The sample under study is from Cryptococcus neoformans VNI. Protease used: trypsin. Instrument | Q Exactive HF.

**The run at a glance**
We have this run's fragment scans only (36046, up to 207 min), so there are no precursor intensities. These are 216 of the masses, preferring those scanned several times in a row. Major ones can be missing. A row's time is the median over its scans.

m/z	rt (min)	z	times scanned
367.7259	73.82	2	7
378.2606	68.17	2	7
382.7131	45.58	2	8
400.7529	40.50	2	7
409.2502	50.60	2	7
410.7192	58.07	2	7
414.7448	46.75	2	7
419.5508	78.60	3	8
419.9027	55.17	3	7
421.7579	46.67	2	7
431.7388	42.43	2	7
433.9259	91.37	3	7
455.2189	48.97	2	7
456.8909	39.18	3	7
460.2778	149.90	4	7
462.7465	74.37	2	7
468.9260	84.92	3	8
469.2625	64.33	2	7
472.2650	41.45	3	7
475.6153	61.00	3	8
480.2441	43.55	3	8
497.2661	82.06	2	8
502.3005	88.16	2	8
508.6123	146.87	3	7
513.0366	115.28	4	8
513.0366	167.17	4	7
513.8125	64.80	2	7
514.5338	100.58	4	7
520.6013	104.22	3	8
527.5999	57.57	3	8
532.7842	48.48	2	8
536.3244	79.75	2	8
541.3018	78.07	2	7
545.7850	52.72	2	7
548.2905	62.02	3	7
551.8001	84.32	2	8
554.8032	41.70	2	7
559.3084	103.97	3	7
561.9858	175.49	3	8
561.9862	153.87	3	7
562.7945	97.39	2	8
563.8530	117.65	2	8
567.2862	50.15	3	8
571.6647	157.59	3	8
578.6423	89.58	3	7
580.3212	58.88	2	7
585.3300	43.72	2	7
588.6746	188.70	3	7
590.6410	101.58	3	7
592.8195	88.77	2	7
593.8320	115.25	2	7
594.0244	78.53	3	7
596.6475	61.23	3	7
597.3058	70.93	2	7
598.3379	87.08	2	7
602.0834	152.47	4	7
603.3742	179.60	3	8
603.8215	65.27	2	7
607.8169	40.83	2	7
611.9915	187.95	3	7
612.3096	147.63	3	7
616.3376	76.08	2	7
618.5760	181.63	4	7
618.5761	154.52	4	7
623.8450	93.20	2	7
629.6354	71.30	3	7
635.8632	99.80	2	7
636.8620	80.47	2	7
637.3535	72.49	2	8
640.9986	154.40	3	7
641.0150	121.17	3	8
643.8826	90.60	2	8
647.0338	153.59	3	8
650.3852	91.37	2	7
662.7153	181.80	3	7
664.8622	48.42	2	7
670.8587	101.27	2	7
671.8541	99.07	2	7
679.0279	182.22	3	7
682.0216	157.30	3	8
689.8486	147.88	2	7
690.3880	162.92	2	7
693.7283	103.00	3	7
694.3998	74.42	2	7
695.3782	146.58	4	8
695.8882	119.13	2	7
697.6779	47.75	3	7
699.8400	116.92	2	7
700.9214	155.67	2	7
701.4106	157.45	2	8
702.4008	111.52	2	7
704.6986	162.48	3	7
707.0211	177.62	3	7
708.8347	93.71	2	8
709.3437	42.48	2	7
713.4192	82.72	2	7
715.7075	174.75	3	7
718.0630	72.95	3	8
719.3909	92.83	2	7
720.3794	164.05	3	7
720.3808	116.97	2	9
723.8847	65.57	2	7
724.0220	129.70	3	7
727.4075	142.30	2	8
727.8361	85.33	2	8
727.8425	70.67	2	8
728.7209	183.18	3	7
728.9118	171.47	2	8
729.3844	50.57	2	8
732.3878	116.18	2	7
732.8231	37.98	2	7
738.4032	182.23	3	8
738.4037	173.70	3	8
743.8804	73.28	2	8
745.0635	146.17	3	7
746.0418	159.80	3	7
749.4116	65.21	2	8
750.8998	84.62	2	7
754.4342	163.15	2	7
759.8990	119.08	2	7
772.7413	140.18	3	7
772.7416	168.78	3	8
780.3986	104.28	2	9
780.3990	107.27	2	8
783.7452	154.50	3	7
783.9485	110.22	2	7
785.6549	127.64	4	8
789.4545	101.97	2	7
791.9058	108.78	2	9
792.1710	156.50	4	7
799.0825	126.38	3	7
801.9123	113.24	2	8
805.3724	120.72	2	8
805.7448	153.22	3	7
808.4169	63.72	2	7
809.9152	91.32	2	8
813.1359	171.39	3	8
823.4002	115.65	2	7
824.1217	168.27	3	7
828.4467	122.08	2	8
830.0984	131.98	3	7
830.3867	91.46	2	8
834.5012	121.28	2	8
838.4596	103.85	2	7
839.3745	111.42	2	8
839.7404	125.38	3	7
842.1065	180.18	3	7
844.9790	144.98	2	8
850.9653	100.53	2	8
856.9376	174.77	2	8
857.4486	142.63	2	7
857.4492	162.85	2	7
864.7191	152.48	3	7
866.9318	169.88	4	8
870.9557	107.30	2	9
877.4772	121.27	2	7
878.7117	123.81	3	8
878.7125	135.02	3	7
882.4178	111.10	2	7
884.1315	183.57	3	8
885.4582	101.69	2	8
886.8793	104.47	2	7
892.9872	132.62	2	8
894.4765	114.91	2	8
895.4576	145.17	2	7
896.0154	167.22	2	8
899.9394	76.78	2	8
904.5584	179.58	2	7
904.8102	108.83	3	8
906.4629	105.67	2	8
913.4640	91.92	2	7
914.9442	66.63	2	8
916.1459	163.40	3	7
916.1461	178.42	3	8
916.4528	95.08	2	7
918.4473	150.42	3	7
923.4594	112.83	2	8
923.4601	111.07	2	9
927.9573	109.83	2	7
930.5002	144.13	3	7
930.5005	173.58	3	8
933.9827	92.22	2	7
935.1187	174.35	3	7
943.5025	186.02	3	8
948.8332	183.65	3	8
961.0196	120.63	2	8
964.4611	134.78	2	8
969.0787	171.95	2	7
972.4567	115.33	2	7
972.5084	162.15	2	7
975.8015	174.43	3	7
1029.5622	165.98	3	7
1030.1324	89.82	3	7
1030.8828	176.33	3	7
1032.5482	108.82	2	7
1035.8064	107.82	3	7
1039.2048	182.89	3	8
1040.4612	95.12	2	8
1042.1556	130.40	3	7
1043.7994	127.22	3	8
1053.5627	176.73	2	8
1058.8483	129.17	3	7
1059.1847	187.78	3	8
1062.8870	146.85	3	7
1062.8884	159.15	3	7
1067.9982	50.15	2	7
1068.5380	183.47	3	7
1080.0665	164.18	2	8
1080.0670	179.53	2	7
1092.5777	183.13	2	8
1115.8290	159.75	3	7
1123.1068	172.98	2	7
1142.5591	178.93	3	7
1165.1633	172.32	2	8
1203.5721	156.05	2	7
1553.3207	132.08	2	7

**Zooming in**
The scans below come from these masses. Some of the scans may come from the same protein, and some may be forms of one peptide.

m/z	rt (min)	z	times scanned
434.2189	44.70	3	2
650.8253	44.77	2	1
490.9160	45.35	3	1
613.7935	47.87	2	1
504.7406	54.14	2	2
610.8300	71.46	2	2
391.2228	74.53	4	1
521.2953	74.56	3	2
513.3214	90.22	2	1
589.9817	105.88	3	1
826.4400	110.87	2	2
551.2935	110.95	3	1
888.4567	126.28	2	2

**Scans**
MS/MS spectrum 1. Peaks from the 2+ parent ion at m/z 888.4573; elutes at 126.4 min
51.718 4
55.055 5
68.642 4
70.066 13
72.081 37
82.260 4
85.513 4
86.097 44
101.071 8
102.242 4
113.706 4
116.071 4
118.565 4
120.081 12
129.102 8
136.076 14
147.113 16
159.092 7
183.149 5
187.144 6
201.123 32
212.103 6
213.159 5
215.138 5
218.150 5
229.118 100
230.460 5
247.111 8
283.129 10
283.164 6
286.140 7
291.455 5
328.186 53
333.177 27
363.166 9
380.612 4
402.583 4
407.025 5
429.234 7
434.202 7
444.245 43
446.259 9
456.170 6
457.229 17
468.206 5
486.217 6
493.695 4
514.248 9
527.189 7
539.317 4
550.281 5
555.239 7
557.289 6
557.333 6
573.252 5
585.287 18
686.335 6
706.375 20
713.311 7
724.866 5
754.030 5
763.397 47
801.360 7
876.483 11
Possible peptides:
* DLVEGATDVLGPYLGEK	99%
Source protein: cysteine--tRNA ligase (CNAG_06713, J9VI65)
Peak labels:
147.113  y1
333.177  y3
446.259  y4
706.375  y6
763.397  y7
876.483  y8
724.866  y14++
229.118  b2
328.186  b3
457.229  b4
514.248  b5
585.287  b6
686.335  b7
801.360  b8
129.102  y1-H2O
429.234  y4-NH3
201.123  a2
557.289  a6
213.159  internal-LV
286.140  internal-VEG
70.066  P immonium
72.081  V immonium
86.097  L/I immonium
136.076  Y immonium

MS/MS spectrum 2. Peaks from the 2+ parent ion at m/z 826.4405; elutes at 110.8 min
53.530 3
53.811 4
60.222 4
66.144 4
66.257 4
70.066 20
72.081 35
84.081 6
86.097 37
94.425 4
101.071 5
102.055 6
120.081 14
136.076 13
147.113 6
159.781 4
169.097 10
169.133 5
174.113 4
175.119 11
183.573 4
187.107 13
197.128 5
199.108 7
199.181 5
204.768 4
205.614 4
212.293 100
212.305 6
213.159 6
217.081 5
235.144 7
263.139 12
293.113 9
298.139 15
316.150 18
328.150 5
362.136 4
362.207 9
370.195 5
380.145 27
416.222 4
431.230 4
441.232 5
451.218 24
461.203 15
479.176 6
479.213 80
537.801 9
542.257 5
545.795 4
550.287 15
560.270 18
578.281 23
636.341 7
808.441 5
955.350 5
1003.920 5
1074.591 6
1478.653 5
Possible peptides:
* VSEYVPEIVSFVQR	90%
Source protein: cysteine--tRNA ligase (CNAG_06713, J9VI65)
Peak labels:
175.119  y1
636.341  y5
1074.591  y9
537.801  y9++
187.107  b2
316.150  b3
479.213  b4
578.281  b5
169.097  b2-H2O
298.139  b3-H2O
461.203  b4-H2O
560.270  b5-H2O
451.218  a4
550.287  a5
169.133  internal-VP-CO
197.128  internal-VP
213.159  internal-IV
217.081  internal-SE
235.144  internal-YV-CO
263.139  internal-YV
293.113  internal-EY
362.136  internal-SEY-H2O
380.145  internal-SEY
70.066  P immonium
72.081  V immonium
86.097  L/I immonium
101.071  Q immonium
102.055  E immonium
120.081  F immonium
136.076  Y immonium

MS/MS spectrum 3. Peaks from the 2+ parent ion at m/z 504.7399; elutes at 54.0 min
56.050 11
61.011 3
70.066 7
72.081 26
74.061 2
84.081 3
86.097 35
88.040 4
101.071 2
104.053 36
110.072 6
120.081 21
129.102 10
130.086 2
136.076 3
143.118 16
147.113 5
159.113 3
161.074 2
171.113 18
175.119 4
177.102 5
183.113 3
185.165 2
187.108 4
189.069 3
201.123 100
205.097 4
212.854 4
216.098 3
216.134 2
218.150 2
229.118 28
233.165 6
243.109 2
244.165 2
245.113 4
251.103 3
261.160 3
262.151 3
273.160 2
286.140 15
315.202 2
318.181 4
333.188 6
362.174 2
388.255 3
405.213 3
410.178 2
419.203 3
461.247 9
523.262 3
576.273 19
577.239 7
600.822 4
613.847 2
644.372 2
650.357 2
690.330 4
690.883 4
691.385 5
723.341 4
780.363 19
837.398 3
Possible peptides:
* DLGFDQASR	99%
Source protein: Adenylyl-sulfate kinase (CNAG_02202, J9VMZ3)
Peak labels:
175.119  y1
262.151  y2
333.188  y3
461.247  y4
576.273  y5
723.341  y6
362.174  y6++
780.363  y7
229.118  b2
286.140  b3
88.040  a1
201.123  a2
143.118  internal-LG-CO
171.113  internal-LG
177.102  internal-GF-CO
205.097  internal-GF
318.181  internal-LGF
86.097  L/I immonium
101.071  Q immonium
120.081  F immonium

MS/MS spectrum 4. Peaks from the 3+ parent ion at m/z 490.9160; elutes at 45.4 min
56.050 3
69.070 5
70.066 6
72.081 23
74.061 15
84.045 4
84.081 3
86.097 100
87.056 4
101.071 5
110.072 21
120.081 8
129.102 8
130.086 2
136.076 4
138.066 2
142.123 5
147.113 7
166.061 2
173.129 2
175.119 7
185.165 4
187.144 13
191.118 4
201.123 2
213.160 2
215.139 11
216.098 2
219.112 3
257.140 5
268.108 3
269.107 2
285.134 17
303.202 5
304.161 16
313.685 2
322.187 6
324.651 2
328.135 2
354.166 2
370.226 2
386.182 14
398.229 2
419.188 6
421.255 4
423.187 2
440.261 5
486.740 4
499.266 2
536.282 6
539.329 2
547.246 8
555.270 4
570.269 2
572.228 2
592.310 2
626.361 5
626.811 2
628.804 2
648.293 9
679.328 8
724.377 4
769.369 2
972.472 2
Possible peptides:
* ITFHPGAVTQDER	99%
Source protein: Adenylyl-sulfate kinase (CNAG_02202, J9VMZ3)
Peak labels:
175.119  y1
304.161  y2
419.188  y3
547.246  y4
648.293  y5
324.651  y5++
972.472  y9
486.740  y9++
555.270  y10++
628.804  y11++
679.328  y12++
215.139  b2
499.266  b4
724.377  b7
187.144  a2
173.129  internal-VT-CO
201.123  internal-VT
257.140  internal-FH-CO
285.134  internal-FH
386.182  internal-TFH
70.066  P immonium
72.081  V immonium
74.061  T immonium
84.045  E-H2O immonium
86.097  L/I immonium
101.071  Q immonium
110.072  H immonium
120.081  F immonium

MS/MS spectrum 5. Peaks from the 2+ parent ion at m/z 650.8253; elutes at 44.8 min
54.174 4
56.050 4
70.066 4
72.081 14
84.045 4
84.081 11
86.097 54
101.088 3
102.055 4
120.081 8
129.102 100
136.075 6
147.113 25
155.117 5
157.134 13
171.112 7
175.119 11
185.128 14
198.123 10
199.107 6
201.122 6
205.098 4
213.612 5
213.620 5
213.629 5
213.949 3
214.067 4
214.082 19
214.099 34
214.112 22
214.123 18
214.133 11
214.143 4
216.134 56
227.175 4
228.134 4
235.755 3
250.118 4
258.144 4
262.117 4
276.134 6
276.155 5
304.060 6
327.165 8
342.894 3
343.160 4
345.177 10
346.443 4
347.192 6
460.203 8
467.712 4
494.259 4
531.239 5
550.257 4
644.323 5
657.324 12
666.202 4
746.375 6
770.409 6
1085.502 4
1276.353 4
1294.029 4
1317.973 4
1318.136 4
Possible peptides:
* SKEDAIYFAEK	99%
Source protein: NADH dehydrogenase [ubiquinone] iron-sulfur protein 4, mitochondrial (CNAG_06180, J9VVE1)
Peak labels:
147.113  y1
276.155  y2
347.192  y3
494.259  y4
657.324  y5
770.409  y6
1085.502  y9
216.134  b2
345.177  b3
460.203  b4
531.239  b5
644.323  b6
129.102  y1-H2O
258.144  y2-H2O
198.123  b2-H2O
199.107  b2-NH3
327.165  b3-H2O
84.045  E-H2O immonium
84.081  K-NH3 immonium
86.097  L/I immonium
102.055  E immonium
120.081  F immonium
136.075  Y immonium

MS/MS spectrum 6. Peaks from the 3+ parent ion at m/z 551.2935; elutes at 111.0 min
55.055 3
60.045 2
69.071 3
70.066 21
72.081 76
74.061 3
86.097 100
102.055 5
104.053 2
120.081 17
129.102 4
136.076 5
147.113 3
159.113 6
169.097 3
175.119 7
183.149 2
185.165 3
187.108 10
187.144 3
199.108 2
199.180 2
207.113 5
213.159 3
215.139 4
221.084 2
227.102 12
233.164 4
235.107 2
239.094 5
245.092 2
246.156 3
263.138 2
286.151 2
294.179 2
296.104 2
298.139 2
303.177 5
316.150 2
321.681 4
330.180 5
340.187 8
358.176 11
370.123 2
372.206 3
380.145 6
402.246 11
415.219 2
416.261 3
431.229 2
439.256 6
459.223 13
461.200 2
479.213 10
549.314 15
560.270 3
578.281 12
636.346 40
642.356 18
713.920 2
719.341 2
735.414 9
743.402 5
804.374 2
The same neutral mass as scan 2, in a different charge state and at about the same time. The peaks in common include scan 2's b2, b3, b4, b5, y1 and y5.
Possible peptides:
* VSEYVPEIVSFVQR	99%
Source protein: cysteine--tRNA ligase (CNAG_06713, J9VI65)
Peak labels:
175.119  y1
303.177  y2
402.246  y3
549.314  y4
636.346  y5
735.414  y6
187.108  b2
316.150  b3
479.213  b4
578.281  b5
804.374  b7
286.151  y2-NH3
169.097  b2-H2O
298.139  b3-H2O
461.200  b4-H2O
560.270  b5-H2O
159.113  a2
185.165  internal-IV-CO
199.108  internal-PE-CO
207.113  internal-SF-CO
213.159  internal-IV
227.102  internal-PE
235.107  internal-SF
263.138  internal-YV
340.187  internal-PEI
380.145  internal-SEY
439.256  internal-VPEI
60.045  S immonium
70.066  P immonium
72.081  V immonium
86.097  L/I immonium
102.055  E immonium
120.081  F immonium
136.076  Y immonium

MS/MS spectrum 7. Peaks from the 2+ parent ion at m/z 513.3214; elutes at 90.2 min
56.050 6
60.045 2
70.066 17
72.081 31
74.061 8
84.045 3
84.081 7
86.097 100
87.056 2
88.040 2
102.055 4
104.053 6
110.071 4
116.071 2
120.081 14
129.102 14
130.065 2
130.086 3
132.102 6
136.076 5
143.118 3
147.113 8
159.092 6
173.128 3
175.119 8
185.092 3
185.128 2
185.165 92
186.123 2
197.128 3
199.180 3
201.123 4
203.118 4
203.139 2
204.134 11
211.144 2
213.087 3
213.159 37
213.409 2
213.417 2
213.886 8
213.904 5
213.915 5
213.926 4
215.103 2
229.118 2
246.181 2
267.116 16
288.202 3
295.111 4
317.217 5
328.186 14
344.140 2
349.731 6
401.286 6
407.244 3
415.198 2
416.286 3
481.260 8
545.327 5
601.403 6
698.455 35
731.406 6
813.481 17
Possible peptides:
* LVDPSILIR	99%
Source protein: cysteine--tRNA ligase (CNAG_06713, J9VI65)
Peak labels:
175.119  y1
288.202  y2
401.286  y3
601.403  y5
698.455  y6
349.731  y6++
813.481  y7
407.244  y7++
213.159  b2
328.186  b3
185.165  a2
173.128  internal-SI-CO
185.092  internal-PS
201.123  internal-SI
213.087  internal-DP
215.103  internal-VD
60.045  S immonium
70.066  P immonium
72.081  V immonium
86.097  L/I immonium
88.040  D immonium

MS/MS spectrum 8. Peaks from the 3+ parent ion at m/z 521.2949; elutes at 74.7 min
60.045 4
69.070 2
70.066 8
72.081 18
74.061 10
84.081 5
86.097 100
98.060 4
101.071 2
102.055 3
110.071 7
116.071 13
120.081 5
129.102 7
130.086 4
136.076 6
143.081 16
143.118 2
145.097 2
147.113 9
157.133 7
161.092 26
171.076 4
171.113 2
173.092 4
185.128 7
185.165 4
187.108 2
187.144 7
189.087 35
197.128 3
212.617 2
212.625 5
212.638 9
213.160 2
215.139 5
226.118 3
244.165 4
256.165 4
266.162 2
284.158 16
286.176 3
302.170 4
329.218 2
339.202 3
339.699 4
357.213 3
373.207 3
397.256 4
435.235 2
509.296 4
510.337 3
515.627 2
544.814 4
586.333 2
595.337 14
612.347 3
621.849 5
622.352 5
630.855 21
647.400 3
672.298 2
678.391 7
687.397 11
Possible peptides:
* STIATALEQHLLHK	99%
Source protein: Adenylyl-sulfate kinase (CNAG_02202, J9VMZ3)
Peak labels:
147.113  y1
74.061  y1++
397.256  y3
510.337  y4
647.400  y5
509.296  y8++
544.814  y9++
595.337  y10++
630.855  y11++
687.397  y12++
189.087  b2
302.170  b3
373.207  b4
129.102  y1-H2O
130.086  y1-NH3
266.162  y2-H2O
586.333  y10-H2O++
621.849  y11-H2O++
678.391  y12-H2O++
171.076  b2-H2O
284.158  b3-H2O
60.045  a1
161.092  a2
145.097  internal-AT-CO
157.133  internal-IA-CO
173.092  internal-AT
185.128  internal-IA
187.144  internal-TI-CO
197.128  internal-TI-H2O
215.139  internal-TI
286.176  internal-TIA
357.213  internal-IATA
84.081  K-NH3 immonium
86.097  L/I immonium
101.071  Q immonium
102.055  E immonium
110.071  H immonium
622.352  y11-H2O++ iso1

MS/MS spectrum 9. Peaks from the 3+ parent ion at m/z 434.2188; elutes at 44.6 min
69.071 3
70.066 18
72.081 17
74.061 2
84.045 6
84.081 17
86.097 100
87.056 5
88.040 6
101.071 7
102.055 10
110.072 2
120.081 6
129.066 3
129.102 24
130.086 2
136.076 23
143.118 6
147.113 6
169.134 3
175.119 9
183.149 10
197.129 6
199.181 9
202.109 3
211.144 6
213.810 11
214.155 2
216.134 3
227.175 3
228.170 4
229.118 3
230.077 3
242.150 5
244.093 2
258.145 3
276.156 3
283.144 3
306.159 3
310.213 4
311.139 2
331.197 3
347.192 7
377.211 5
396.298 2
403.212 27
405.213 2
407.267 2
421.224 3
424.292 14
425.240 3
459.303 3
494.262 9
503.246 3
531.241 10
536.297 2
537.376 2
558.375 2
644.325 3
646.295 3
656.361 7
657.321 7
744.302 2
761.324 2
Same neutral mass as scan 5, at another charge and at about the same time. Shared peaks include that scan's b2, b5, b6, y1, y2, y3, y4 and y5.
Possible peptides:
* SKEDAIYFAEK	99%
Source protein: NADH dehydrogenase [ubiquinone] iron-sulfur protein 4, mitochondrial (CNAG_06180, J9VVE1)
Peak labels:
147.113  y1
74.061  y1++
276.156  y2
347.192  y3
494.262  y4
657.321  y5
421.224  y7++
216.134  b2
531.241  b5
644.325  b6
129.102  y1-H2O
130.086  y1-NH3
258.145  y2-H2O
503.246  a5
84.045  E-H2O immonium
84.081  K-NH3 immonium
86.097  L/I immonium
88.040  D immonium
102.055  E immonium
120.081  F immonium
136.076  Y immonium

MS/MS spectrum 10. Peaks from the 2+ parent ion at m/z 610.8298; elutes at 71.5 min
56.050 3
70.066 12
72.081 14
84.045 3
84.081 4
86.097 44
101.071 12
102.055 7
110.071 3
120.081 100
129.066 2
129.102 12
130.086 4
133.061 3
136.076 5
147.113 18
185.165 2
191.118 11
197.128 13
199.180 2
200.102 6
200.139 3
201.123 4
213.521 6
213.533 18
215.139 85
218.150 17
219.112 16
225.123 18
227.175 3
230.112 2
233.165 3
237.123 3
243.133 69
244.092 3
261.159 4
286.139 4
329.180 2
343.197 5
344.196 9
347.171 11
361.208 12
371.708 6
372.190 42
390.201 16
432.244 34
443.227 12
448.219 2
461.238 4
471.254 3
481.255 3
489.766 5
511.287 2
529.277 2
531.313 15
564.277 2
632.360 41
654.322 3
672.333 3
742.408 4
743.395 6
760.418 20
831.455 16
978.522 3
Possible peptides: no reliable match

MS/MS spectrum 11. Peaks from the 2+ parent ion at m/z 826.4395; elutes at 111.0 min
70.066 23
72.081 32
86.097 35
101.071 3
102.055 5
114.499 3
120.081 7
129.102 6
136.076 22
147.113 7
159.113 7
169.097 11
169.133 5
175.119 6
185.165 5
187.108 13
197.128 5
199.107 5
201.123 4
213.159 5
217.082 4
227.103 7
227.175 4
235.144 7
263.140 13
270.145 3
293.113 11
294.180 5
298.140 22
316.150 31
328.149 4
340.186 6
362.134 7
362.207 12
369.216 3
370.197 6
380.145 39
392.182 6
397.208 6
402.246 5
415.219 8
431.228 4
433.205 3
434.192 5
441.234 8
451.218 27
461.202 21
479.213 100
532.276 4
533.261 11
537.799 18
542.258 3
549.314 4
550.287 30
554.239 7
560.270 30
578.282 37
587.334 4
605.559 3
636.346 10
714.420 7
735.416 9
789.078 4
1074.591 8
The same precursor as scan 2 and at about the same time. Recurring here: scan 2's b2, b3, b4, b5, y1, y5, y9 and y9++.
Possible peptides:
* VSEYVPEIVSFVQR	99%
Source protein: cysteine--tRNA ligase (CNAG_06713, J9VI65)
Peak labels:
175.119  y1
402.246  y3
549.314  y4
636.346  y5
735.416  y6
1074.591  y9
537.799  y9++
587.334  y10++
187.108  b2
316.150  b3
479.213  b4
578.282  b5
169.097  b2-H2O
298.140  b3-H2O
461.202  b4-H2O
560.270  b5-H2O
159.113  a2
451.218  a4
550.287  a5
169.133  internal-VP-CO
185.165  internal-IV-CO
197.128  internal-VP
199.107  internal-PE-CO
213.159  internal-IV
217.082  internal-SE
227.103  internal-PE
235.144  internal-YV-CO
263.140  internal-YV
293.113  internal-EY
340.186  internal-PEI
362.134  internal-SEY-H2O
380.145  internal-SEY
392.182  internal-EYV
70.066  P immonium
72.081  V immonium
86.097  L/I immonium
101.071  Q immonium
102.055  E immonium
120.081  F immonium
136.076  Y immonium

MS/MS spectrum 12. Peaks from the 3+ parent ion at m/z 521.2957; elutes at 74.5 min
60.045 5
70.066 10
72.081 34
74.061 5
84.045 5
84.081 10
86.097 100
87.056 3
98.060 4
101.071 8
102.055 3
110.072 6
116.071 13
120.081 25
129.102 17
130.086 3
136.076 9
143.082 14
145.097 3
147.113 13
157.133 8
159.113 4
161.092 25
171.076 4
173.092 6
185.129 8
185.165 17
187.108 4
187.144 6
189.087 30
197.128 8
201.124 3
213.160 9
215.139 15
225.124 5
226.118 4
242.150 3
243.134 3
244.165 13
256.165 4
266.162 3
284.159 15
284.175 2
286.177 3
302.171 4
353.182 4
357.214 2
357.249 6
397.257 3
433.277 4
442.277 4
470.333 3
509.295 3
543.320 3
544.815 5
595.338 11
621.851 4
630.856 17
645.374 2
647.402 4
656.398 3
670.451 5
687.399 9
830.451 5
Same precursor as scan 8 and at about the same time. Recurring here: scan 8's y1++, y3, y5, y8++, y9++, y10++, y11++ and y12++.
Possible peptides:
* STIATALEQHLLHK	99%
Source protein: Adenylyl-sulfate kinase (CNAG_02202, J9VMZ3)
Peak labels:
147.113  y1
74.061  y1++
284.175  y2
397.257  y3
647.402  y5
509.295  y8++
544.815  y9++
595.338  y10++
630.856  y11++
687.399  y12++
189.087  b2
302.171  b3
129.102  y1-H2O
130.086  y1-NH3
266.162  y2-H2O
621.851  y11-H2O++
171.076  b2-H2O
284.159  b3-H2O
60.045  a1
161.092  a2
145.097  internal-AT-CO
157.133  internal-IA-CO
173.092  internal-AT
185.129  internal-IA
187.144  internal-TI-CO
197.128  internal-TI-H2O
215.139  internal-TI
225.124  internal-LE-H2O
243.134  internal-LE
286.177  internal-TIA
357.214  internal-IATA
84.045  E-H2O immonium
84.081  K-NH3 immonium
86.097  L/I immonium
101.071  Q immonium
102.055  E immonium
110.072  H immonium

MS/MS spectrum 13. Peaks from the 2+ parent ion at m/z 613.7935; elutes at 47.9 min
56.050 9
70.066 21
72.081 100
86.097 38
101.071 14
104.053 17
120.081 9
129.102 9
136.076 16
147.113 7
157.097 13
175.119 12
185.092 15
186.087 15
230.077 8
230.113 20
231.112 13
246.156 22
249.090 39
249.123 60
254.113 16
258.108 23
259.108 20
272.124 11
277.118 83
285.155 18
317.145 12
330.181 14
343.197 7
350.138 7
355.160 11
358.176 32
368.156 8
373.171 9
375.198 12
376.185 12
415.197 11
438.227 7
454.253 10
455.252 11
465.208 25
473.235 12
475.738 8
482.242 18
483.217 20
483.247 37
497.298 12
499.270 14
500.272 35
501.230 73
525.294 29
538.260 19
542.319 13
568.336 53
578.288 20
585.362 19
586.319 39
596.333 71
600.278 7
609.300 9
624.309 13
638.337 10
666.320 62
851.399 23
Possible peptides:
* EFVGQGAYEAR	99%
Source protein: Vacuolar proton pump subunit B (CNAG_04439, J9VX07)
Peak labels:
175.119  y1
246.156  y2
375.198  y3
538.260  y4
609.300  y5
666.320  y6
851.399  y8
475.738  y9++
277.118  b2
376.185  b3
259.108  b2-H2O
358.176  b3-H2O
415.197  b4-H2O
600.278  b6-H2O
249.123  a2
285.155  internal-VGQ
72.081  V immonium
101.071  Q immonium
120.081  F immonium
136.076  Y immonium

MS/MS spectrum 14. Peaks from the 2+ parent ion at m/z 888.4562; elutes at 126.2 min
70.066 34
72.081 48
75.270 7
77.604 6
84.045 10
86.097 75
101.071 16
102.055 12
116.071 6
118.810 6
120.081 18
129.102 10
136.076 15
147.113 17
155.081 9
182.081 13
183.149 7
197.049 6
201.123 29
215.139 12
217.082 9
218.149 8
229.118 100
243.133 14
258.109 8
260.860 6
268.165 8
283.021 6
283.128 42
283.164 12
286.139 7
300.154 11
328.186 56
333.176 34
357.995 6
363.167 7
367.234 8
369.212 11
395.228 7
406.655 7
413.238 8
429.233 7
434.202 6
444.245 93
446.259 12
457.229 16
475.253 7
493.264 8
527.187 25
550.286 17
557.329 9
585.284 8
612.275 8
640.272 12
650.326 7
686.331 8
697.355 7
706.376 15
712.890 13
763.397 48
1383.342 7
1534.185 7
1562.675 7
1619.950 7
Same precursor as scan 1 and at about the same time. Recurring here: scan 1's b4, b6, b7, y1, y3, y4, y6 and y7.
Possible peptides:
* DLVEGATDVLGPYLGEK	99%
Source protein: cysteine--tRNA ligase (CNAG_06713, J9VI65)
Peak labels:
147.113  y1
333.176  y3
446.259  y4
706.376  y6
763.397  y7
229.118  b2
328.186  b3
457.229  b4
585.284  b6
686.331  b7
129.102  y1-H2O
429.233  y4-NH3
201.123  a2
155.081  internal-GP
217.082  internal-TD
258.109  internal-EGA
268.165  internal-LGP
286.139  internal-VEG
300.154  internal-LGE
367.234  internal-VLGP
70.066  P immonium
72.081  V immonium
84.045  E-H2O immonium
86.097  L/I immonium
102.055  E immonium
136.076  Y immonium

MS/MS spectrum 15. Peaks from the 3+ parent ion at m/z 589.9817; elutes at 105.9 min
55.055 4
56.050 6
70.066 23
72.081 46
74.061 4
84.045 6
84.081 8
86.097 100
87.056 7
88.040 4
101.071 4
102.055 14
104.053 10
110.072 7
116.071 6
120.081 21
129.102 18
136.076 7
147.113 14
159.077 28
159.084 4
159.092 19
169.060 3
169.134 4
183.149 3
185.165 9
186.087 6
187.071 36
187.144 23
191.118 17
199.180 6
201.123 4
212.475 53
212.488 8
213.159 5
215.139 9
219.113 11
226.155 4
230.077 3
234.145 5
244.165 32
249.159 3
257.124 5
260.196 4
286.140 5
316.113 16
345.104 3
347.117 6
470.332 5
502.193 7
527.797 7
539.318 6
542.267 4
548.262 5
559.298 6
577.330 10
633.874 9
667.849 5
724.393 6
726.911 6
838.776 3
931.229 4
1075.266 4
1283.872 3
Possible peptides:
* DAEWIVSRPEDLLPK	99%
Source protein: Dolichol-phosphate mannosyltransferase (CNAG_00592, J9VEG0)
Peak labels:
147.113  y1
74.061  y1++
244.165  y2
470.332  y4
527.797  y9++
577.330  y10++
633.874  y11++
726.911  y12++
187.071  b2
316.113  b3
502.193  b4
129.102  y1-H2O
226.155  y2-H2O
169.060  b2-H2O
88.040  a1
159.077  a2
185.165  internal-IV-CO
213.159  internal-IV
70.066  P immonium
72.081  V immonium
84.045  E-H2O immonium
84.081  K-NH3 immonium
86.097  L/I immonium
102.055  E immonium
159.092  W immonium

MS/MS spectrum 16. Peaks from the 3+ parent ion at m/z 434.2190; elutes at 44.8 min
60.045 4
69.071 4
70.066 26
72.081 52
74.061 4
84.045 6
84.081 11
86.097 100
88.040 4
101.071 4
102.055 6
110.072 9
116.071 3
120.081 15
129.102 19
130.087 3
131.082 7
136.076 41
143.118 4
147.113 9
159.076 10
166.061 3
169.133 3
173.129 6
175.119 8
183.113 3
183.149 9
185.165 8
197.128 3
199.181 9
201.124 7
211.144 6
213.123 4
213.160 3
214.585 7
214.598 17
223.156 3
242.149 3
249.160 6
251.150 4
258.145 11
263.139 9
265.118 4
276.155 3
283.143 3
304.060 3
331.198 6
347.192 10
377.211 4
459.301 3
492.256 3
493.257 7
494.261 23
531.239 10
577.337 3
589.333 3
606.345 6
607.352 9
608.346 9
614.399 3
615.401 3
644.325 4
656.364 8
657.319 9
Same precursor as scan 9 and at about the same time. Shared peaks include scan 9's b5, b6, y1, y1++, y2, y3, y4 and y5.
Possible peptides:
* SKEDAIYFAEK	99%
Source protein: NADH dehydrogenase [ubiquinone] iron-sulfur protein 4, mitochondrial (CNAG_06180, J9VVE1)
Peak labels:
147.113  y1
74.061  y1++
276.155  y2
347.192  y3
494.261  y4
657.319  y5
531.239  b5
644.325  b6
129.102  y1-H2O
130.087  y1-NH3
258.145  y2-H2O
60.045  a1
84.045  E-H2O immonium
84.081  K-NH3 immonium
86.097  L/I immonium
88.040  D immonium
102.055  E immonium
120.081  F immonium
136.076  Y immonium

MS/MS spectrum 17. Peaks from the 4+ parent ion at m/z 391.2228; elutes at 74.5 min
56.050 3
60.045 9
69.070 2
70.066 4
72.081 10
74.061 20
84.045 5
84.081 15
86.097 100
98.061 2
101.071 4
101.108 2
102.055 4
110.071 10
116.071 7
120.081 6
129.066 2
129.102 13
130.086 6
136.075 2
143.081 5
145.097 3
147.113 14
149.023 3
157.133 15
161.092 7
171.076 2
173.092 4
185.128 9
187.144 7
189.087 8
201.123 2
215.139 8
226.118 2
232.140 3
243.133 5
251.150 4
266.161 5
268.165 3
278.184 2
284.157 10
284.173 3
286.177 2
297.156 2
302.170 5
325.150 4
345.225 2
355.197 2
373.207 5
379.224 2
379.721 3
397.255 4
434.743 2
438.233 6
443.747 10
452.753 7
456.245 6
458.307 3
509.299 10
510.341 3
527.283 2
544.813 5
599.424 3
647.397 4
The same neutral mass as scan 8, in a different charge state and at about the same time. The peaks in common include that scan's b4, y1, y1++, y3, y4, y5, y8++ and y9++.
Possible peptides:
* STIATALEQHLLHK	99%
Source protein: Adenylyl-sulfate kinase (CNAG_02202, J9VMZ3)
Peak labels:
147.113  y1
74.061  y1++
284.173  y2
397.255  y3
510.341  y4
647.397  y5
452.753  y7++
509.299  y8++
544.813  y9++
189.087  b2
302.170  b3
373.207  b4
129.102  y1-H2O
130.086  y1-NH3
266.161  y2-H2O
379.721  y6-NH3++
443.747  y7-H2O++
171.076  b2-H2O
284.157  b3-H2O
355.197  b4-H2O
456.245  b5-H2O
527.283  b6-H2O
60.045  a1
161.092  a2
145.097  internal-AT-CO
157.133  internal-IA-CO
173.092  internal-AT
185.128  internal-IA
187.144  internal-TI-CO
215.139  internal-TI
243.133  internal-LE
251.150  internal-HL
268.165  internal-TIA-H2O
286.177  internal-TIA
84.045  E-H2O immonium
84.081  K-NH3 immonium
86.097  L/I immonium
101.071  Q immonium
101.108  K immonium
102.055  E immonium
110.071  H immonium

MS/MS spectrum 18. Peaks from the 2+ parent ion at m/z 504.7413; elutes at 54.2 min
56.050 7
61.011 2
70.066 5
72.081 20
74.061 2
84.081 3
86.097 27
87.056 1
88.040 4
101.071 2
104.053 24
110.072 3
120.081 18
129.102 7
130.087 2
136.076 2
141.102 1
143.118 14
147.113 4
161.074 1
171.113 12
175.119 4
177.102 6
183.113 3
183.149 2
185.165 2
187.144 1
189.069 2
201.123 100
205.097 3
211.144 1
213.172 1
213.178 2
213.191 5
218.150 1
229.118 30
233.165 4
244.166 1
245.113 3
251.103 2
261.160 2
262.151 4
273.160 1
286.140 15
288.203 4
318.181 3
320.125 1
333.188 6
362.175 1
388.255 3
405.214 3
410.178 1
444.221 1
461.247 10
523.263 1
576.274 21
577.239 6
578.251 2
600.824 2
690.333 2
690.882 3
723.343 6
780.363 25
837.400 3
Same precursor as scan 3 and at about the same time. Recurring here: scan 3's y1, y2, y3, y4, y5, y6, y6++ and y7.
Possible peptides:
* DLGFDQASR	99%
Source protein: Adenylyl-sulfate kinase (CNAG_02202, J9VMZ3)
Peak labels:
175.119  y1
262.151  y2
333.188  y3
461.247  y4
576.274  y5
723.343  y6
362.175  y6++
780.363  y7
229.118  b2
286.140  b3
444.221  y4-NH3
88.040  a1
201.123  a2
143.118  internal-LG-CO
171.113  internal-LG
177.102  internal-GF-CO
205.097  internal-GF
318.181  internal-LGF
320.125  internal-GFD
86.097  L/I immonium
101.071  Q immonium
120.081  F immonium

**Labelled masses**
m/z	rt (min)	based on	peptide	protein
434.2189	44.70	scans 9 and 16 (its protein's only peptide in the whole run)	SKEDAIYFAEK	NADH dehydrogenase [ubiquinone] iron-sulfur protein 4, mitochondrial (J9VVE1) (rests on one peptide)
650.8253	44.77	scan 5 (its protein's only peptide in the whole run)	SKEDAIYFAEK	NADH dehydrogenase [ubiquinone] iron-sulfur protein 4, mitochondrial (J9VVE1) (rests on one peptide)
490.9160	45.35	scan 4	ITFHPGAVTQDER	Adenylyl-sulfate kinase (J9VMZ3)
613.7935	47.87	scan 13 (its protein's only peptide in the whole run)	EFVGQGAYEAR	Vacuolar proton pump subunit B (J9VX07) (rests on one peptide)
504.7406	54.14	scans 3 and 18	DLGFDQASR	Adenylyl-sulfate kinase (J9VMZ3)
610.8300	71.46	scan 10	unknown	-
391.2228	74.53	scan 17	STIATALEQHLLHK	Adenylyl-sulfate kinase (J9VMZ3)
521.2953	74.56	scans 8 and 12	STIATALEQHLLHK	Adenylyl-sulfate kinase (J9VMZ3)
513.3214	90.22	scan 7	LVDPSILIR	cysteine--tRNA ligase (J9VI65)
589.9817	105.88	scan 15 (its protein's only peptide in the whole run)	DAEWIVSRPEDLLPK	Dolichol-phosphate mannosyltransferase (J9VEG0) (rests on one peptide)
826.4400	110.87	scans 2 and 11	VSEYVPEIVSFVQR	cysteine--tRNA ligase (J9VI65)
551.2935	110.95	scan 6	VSEYVPEIVSFVQR	cysteine--tRNA ligase (J9VI65)
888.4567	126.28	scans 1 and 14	DLVEGATDVLGPYLGEK	cysteine--tRNA ligase (J9VI65)

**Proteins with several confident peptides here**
- Scans 1, 2, 6, 7, 11 and 14: 3 peptides of cysteine--tRNA ligase (CNAG_06713, J9VI65). These scans cover residues 242-258, 299-312 and 707-715 of its 813 residues.
- Scans 3, 4, 8, 12, 17 and 18: 3 peptides of Adenylyl-sulfate kinase (CNAG_02202, J9VMZ3). These scans cover residues 5-17, 39-52 and 71-79 of its 203 residues.